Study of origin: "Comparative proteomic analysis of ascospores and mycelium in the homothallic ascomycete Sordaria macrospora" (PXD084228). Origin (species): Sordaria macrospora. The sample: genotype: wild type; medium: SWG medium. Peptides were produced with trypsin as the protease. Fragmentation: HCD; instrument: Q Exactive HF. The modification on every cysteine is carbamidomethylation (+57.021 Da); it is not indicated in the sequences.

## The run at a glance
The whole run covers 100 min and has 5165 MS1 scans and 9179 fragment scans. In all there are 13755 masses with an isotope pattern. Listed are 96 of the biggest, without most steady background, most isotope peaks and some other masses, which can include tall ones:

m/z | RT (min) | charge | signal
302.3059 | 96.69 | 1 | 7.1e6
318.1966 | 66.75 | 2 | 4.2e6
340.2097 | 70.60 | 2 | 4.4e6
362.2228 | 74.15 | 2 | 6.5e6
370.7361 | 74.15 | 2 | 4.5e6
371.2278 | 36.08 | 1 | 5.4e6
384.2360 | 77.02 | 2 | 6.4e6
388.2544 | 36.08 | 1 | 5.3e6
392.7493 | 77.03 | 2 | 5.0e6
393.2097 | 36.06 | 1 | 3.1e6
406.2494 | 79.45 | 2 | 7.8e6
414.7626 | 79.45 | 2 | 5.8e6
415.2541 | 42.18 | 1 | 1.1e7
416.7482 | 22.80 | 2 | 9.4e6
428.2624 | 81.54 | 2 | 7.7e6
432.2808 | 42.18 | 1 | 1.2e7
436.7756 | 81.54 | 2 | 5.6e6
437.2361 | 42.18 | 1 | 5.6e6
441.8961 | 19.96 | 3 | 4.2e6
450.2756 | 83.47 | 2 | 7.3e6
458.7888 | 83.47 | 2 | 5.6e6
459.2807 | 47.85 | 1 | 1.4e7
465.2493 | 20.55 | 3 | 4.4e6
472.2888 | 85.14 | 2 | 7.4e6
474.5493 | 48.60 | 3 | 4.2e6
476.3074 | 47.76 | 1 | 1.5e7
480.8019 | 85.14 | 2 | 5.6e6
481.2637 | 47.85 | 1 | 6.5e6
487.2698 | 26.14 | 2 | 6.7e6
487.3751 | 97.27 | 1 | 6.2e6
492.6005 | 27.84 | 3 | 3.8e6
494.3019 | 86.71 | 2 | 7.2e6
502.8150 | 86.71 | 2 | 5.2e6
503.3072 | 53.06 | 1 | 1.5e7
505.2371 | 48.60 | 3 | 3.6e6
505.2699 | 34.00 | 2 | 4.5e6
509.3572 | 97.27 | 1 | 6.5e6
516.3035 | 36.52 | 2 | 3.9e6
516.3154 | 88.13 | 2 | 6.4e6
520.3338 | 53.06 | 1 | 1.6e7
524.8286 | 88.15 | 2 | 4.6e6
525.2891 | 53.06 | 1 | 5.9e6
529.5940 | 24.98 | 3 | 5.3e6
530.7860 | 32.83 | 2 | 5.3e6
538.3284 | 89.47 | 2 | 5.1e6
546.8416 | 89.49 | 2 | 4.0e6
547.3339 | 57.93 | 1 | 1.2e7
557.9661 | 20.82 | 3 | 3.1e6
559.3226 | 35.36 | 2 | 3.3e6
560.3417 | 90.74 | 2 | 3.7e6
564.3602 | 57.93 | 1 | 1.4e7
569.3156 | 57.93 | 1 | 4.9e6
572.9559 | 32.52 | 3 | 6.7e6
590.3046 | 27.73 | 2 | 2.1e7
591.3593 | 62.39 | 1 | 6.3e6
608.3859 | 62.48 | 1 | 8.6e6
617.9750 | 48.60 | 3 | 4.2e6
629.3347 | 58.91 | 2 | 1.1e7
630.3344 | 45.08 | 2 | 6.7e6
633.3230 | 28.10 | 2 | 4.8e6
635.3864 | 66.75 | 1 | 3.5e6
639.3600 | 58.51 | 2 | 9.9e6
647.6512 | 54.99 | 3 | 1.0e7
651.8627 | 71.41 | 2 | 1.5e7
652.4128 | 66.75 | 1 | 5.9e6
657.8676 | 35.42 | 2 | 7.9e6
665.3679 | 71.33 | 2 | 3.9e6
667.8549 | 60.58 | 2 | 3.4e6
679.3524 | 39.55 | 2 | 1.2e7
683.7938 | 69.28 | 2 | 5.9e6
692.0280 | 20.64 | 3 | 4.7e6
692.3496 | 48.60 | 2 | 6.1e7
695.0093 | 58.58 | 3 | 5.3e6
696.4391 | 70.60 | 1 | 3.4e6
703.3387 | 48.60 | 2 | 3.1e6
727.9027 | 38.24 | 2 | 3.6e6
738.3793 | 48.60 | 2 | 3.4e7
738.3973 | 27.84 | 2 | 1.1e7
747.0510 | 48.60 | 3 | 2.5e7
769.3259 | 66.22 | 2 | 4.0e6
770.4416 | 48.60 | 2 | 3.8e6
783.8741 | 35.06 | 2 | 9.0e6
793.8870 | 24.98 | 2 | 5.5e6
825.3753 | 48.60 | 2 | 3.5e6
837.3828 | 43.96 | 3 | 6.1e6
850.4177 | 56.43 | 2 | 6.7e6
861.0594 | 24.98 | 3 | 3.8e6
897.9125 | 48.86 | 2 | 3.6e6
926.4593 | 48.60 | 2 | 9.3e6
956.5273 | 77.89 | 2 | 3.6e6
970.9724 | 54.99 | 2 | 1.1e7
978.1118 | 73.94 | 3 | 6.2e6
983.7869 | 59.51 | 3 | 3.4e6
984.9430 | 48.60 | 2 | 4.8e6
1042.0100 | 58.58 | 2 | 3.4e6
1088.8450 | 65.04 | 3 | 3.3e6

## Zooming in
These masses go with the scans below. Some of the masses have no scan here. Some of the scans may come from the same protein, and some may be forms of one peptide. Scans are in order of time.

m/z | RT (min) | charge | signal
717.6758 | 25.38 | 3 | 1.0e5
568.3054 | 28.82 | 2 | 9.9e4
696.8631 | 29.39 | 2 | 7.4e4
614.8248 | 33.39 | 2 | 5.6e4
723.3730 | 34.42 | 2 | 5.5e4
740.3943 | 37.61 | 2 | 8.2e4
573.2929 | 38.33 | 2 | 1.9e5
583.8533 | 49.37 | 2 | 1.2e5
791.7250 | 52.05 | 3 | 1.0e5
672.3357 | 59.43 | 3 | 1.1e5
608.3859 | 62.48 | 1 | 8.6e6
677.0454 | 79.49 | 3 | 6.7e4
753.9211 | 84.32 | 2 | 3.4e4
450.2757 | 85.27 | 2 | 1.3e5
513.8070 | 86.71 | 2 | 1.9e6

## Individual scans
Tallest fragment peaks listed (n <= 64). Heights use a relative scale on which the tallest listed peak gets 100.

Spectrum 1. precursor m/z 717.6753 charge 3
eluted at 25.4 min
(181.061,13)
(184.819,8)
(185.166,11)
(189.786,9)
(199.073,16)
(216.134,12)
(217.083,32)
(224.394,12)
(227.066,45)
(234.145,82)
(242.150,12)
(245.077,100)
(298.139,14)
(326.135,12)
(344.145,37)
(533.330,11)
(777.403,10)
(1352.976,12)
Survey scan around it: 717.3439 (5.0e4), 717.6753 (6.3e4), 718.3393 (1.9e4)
Peptide call: EDVLQDESNSQKDESLVSK as its M+1 isotope, moderate; or EDVLQDESN[Deamidated]SQKDESLVSK, very low
The 1 Da shift has two readings: isotope or deamidation.
Source protein: UDP-glucose:glycoprotein glucosyltransferase (SMACR_03536, A0A8S9A3Y6)
Annotated peaks for the leading candidate: 216.13 = y2-H2O | 217.08 = a2 | 227.07 = b2-H2O | 234.15 = y2 | 242.15 = int(LQ) | 245.08 = b2 | 326.14 = b3-H2O | 344.15 = b3 | 533.33 = y5 | 777.40 = y7

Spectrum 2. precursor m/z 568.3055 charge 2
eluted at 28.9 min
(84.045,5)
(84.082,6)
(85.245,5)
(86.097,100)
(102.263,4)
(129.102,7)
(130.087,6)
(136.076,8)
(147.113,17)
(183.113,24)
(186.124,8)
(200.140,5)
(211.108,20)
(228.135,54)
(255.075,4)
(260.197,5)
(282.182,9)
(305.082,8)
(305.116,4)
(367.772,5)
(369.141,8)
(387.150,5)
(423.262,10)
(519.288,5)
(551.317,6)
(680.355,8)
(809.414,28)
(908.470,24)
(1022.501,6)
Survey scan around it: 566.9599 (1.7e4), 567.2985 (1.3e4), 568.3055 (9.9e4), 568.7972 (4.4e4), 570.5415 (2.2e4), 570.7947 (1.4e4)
Peptide call: LNVEEQYLK, very high
Source protein: Protein kinase C-like (SMACR_04666, A0A8S8ZTD4)
Annotated peaks: 84.05 = immonium E-H2O | 84.08 = immonium K-NH3 | 86.10 = immonium L/I | 129.10 = y1-H2O | 130.09 = y1-NH3 | 136.08 = immonium Y | 147.11 = y1 | 200.14 = a2 | 211.11 = b2-NH3 | 228.14 = b2 | 260.20 = y2 | 369.14 = int(EEQ-H2O) | 387.15 = int(EEQ) | 423.26 = y3 | 551.32 = y4 | 680.36 = y5 | 809.41 = y6 | 908.47 = y7 | 1022.50 = y8

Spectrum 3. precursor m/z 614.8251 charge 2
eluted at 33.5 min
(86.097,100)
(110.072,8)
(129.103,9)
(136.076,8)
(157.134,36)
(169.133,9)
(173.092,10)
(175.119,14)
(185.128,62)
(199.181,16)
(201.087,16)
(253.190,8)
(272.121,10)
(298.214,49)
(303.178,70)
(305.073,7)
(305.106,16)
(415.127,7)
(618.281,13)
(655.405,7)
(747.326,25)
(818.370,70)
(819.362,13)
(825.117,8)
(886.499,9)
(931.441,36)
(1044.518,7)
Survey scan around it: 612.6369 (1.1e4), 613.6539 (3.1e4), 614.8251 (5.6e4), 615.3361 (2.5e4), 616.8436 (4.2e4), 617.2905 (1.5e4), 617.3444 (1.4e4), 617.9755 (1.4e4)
Peptide call: LALLAEEADQR, high
Source protein: NUP133 protein (SMACR_06181, A0A8S8ZYP3)
Annotated peaks: 86.10 = immonium L/I | 157.13 = a2 | 173.09 = int(AE-CO) | 175.12 = y1 | 185.13 = b2 | 201.09 = int(AE) | 298.21 = b3 | 303.18 = y2 | 618.28 = y5 | 747.33 = y6 | 818.37 = y7 | 931.44 = y8 | 1044.52 = y9

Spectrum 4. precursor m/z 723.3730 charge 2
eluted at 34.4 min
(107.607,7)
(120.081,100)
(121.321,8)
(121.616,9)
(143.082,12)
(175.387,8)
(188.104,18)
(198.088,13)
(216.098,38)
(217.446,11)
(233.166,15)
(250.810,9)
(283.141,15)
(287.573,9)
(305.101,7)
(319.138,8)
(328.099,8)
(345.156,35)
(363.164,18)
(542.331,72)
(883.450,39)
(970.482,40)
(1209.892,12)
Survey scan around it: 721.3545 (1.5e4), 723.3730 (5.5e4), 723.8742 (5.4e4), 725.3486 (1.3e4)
Peptide call: NTFISPEDPNAIK, high
Source protein: UDP-glucose:glycoprotein glucosyltransferase (SMACR_03536, A0A8S9A3Y6)
Annotated peaks: 120.08 = immonium F | 188.10 = a2 | 198.09 = b2-H2O | 216.10 = b2 | 283.14 = int(PNA) | 345.16 = b3-H2O | 363.16 = b3 | 542.33 = y5 | 883.45 = y8 | 970.48 = y9

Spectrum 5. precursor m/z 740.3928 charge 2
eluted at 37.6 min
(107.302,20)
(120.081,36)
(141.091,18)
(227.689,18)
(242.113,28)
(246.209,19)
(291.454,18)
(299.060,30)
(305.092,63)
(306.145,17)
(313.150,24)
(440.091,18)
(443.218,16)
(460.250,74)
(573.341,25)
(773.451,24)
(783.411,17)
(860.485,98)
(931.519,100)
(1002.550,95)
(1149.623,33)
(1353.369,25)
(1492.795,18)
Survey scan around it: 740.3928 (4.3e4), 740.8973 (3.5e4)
Peptide call: ATSAFAASTVLPSTR, very high
Source protein: Uncharacterized protein (SMACR_08016, A0A8S8ZWG8)
Annotated peaks: 120.08 = immonium F | 242.11 = b3-H2O | 306.15 = int(SAF) | 313.15 = b4-H2O | 460.25 = y4 | 573.34 = y5 | 773.45 = y7 | 860.49 = y8 | 931.52 = y9 | 1002.55 = y10 | 1149.62 = y11

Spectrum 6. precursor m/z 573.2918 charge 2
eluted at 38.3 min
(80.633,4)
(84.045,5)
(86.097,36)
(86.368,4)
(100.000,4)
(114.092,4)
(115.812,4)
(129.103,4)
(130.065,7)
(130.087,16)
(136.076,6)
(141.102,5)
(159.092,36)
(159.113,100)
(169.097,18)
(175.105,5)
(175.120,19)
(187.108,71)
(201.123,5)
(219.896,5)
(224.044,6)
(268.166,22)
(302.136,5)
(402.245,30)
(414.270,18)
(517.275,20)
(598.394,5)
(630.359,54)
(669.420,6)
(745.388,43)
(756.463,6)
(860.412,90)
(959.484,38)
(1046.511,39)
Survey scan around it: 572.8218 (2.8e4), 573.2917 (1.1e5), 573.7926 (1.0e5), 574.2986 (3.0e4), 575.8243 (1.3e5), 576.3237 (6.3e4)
Peptide call: VSVDDLDNLR, very high
Source protein: UDP-glucose:glycoprotein glucosyltransferase (SMACR_03536, A0A8S9A3Y6)
Annotated peaks: 86.10 = immonium L/I | 159.11 = a2 | 169.10 = b2-H2O | 175.12 = y1 | 187.11 = b2 | 268.17 = b3-H2O | 302.14 = int(SVD) | 402.25 = y3 | 517.28 = y4 | 630.36 = y5 | 745.39 = y6 | 860.41 = y7 | 959.48 = y8 | 1046.51 = y9

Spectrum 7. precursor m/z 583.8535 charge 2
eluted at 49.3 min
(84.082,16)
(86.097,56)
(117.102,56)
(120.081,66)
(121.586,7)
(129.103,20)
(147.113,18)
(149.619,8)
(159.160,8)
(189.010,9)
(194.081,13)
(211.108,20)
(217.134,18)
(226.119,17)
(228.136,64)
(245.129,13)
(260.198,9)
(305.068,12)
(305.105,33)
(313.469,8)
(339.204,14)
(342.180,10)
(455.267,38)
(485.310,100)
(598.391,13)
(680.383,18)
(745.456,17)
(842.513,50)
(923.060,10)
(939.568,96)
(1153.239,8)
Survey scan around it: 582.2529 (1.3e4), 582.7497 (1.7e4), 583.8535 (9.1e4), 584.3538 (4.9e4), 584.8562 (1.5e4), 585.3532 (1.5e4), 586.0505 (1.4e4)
Peptide call: VQPPFLPQIK, very high
Source protein: Protein kinase C-like (SMACR_04666, A0A8S8ZTD4)
Annotated peaks: 84.08 = immonium K-NH3 | 86.10 = immonium L/I | 120.08 = immonium F | 129.10 = y1-H2O | 147.11 = y1 | 211.11 = b2-NH3 | 217.13 = int(PF-CO) | 226.12 = int(QP) | 228.14 = b2 | 245.13 = int(PF) | 260.20 = y2 | 339.20 = int(LPQ) | 342.18 = int(PPF) | 455.27 = int(PPFL) | 485.31 = y4 | 598.39 = y5 | 680.38 = int(PPFLPQ) | 745.46 = y6 | 842.51 = y7 | 939.57 = y8

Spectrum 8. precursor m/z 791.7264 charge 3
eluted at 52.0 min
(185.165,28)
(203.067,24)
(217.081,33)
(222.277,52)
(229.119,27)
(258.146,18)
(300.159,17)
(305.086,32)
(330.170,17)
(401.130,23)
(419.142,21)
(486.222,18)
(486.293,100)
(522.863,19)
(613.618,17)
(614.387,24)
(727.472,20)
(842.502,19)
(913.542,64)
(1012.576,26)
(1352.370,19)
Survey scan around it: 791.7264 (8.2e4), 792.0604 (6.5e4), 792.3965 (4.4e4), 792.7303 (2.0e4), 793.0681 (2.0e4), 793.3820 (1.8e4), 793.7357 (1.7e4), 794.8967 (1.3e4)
Peptide call: SDSELVLDEDEEVADIKPLEK, high
Source protein: UDP-glucose:glycoprotein glucosyltransferase (SMACR_03536, A0A8S9A3Y6)
Annotated peaks: 203.07 = b2 | 217.08 = int(SE) | 229.12 = int(LD) | 258.15 = y2-H2O | 401.13 = b4-H2O | 419.14 = b4 | 486.29 = y4 | 614.39 = y5 | 727.47 = y6 | 842.50 = y7 | 913.54 = y8

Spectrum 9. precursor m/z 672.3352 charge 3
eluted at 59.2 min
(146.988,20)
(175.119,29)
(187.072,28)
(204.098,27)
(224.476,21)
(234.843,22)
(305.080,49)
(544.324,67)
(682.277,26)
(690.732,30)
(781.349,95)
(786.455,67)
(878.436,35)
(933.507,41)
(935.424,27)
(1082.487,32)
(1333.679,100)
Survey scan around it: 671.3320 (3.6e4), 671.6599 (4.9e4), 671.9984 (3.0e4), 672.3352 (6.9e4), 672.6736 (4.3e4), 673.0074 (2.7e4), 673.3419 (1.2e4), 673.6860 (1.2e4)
Peptide call: VNDHTDVPGFFLENAIAR, high
Source protein: UDP-glucose:glycoprotein glucosyltransferase (SMACR_03536, A0A8S9A3Y6)
Annotated peaks: 175.12 = y1 | 544.32 = y5 | 682.28 = b6 | 781.35 = b7 | 786.46 = y7 | 933.51 = y8 | 935.42 = b9 | 1082.49 = b10

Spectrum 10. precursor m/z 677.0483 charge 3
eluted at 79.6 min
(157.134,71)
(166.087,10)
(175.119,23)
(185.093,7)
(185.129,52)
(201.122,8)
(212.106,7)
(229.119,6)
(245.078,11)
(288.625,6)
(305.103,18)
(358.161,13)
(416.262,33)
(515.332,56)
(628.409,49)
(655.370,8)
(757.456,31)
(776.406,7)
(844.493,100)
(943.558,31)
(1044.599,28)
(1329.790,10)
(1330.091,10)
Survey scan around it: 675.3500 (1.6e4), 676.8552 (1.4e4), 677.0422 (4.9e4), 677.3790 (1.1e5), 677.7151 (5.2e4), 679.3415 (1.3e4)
Peptide call: ALLDELQTTTVSELVQLR, very high
Source protein: Uncharacterized protein (SMACR_08016, A0A8S8ZWG8)
Annotated peaks: 157.13 = a2 | 175.12 = y1 | 185.13 = b2 | 201.12 = int(TV) | 229.12 = int(LD) | 245.08 = int(DE) | 358.16 = int(LDE) | 416.26 = y3 | 515.33 = y4 | 628.41 = y5 | 655.37 = b6 | 757.46 = y6 | 844.49 = y7 | 943.56 = y8 | 1044.60 = y9

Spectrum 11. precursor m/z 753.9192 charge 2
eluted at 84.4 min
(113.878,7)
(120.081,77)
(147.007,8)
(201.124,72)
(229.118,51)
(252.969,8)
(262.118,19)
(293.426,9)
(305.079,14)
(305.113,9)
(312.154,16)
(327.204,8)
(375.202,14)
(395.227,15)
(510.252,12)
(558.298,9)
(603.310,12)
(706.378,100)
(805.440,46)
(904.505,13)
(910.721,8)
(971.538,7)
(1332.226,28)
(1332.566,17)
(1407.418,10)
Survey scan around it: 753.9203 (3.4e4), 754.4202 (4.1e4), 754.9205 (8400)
Peptide call: DLFNLVVPVDFTK, very high
Source protein: UDP-glucose:glycoprotein glucosyltransferase (SMACR_03536, A0A8S9A3Y6)
Annotated peaks: 120.08 = immonium F | 201.12 = a2 | 229.12 = b2 | 262.12 = int(FN) | 312.15 = int(PVD) | 375.20 = int(LFN) | 395.23 = y3 | 510.25 = y4 | 603.31 = b5 | 706.38 = y6 | 805.44 = y7 | 904.51 = y8

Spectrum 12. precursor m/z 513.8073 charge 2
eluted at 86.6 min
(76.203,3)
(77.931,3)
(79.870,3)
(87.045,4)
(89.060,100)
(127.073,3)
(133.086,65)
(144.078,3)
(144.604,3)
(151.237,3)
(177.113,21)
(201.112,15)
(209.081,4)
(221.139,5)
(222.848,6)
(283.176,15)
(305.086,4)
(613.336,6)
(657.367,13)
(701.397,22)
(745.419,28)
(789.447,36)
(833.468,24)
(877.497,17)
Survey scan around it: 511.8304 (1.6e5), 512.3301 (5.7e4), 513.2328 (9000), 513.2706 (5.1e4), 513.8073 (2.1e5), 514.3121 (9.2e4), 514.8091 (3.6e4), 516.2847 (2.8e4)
Peptide call: no confident match

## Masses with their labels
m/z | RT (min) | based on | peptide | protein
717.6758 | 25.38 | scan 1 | EDVLQDESNSQKDESLVSK as its M+1 isotope (uncertain) | UDP-glucose:glycoprotein glucosyltransferase (A0A8S9A3Y6)
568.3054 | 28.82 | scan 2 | LNVEEQYLK | Protein kinase C-like (A0A8S8ZTD4)
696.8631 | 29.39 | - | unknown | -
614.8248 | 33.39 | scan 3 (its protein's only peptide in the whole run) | LALLAEEADQR | NUP133 protein (A0A8S8ZYP3) (rests on one peptide)
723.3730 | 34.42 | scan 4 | NTFISPEDPNAIK | UDP-glucose:glycoprotein glucosyltransferase (A0A8S9A3Y6)
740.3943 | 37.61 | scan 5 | ATSAFAASTVLPSTR | Uncharacterized protein (A0A8S8ZWG8)
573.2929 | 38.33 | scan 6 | VSVDDLDNLR | UDP-glucose:glycoprotein glucosyltransferase (A0A8S9A3Y6)
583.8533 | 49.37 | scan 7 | VQPPFLPQIK | Protein kinase C-like (A0A8S8ZTD4)
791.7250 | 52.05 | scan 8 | SDSELVLDEDEEVADIKPLEK | UDP-glucose:glycoprotein glucosyltransferase (A0A8S9A3Y6)
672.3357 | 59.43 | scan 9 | VNDHTDVPGFFLENAIAR | UDP-glucose:glycoprotein glucosyltransferase (A0A8S9A3Y6)
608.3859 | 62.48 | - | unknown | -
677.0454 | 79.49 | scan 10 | ALLDELQTTTVSELVQLR | Uncharacterized protein (A0A8S8ZWG8)
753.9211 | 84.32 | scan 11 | DLFNLVVPVDFTK | UDP-glucose:glycoprotein glucosyltransferase (A0A8S9A3Y6)
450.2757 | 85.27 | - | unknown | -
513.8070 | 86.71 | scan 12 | likely a PEG-type polymer or detergent, one of a series 44.026 Da apart in neutral mass | -

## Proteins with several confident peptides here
- Scans 1, 4, 6, 8, 9 and 11: 6 peptides of UDP-glucose:glycoprotein glucosyltransferase (SMACR_03536, A0A8S9A3Y6). These scans cover residues 268-288, 465-477, 638-655, 657-669, 1009-1018 and 1148-1166 of its 1502 residues.
- Scans 2 and 7: 2 peptides of Protein kinase C-like (SMACR_04666, A0A8S8ZTD4). These scans cover residues 170-178 and 1093-1102 of its 1146 residues.
- Scans 5 and 10: 2 peptides of Uncharacterized protein (SMACR_08016, A0A8S8ZWG8). These scans cover residues 251-265 and 441-458 of its 1322 residues.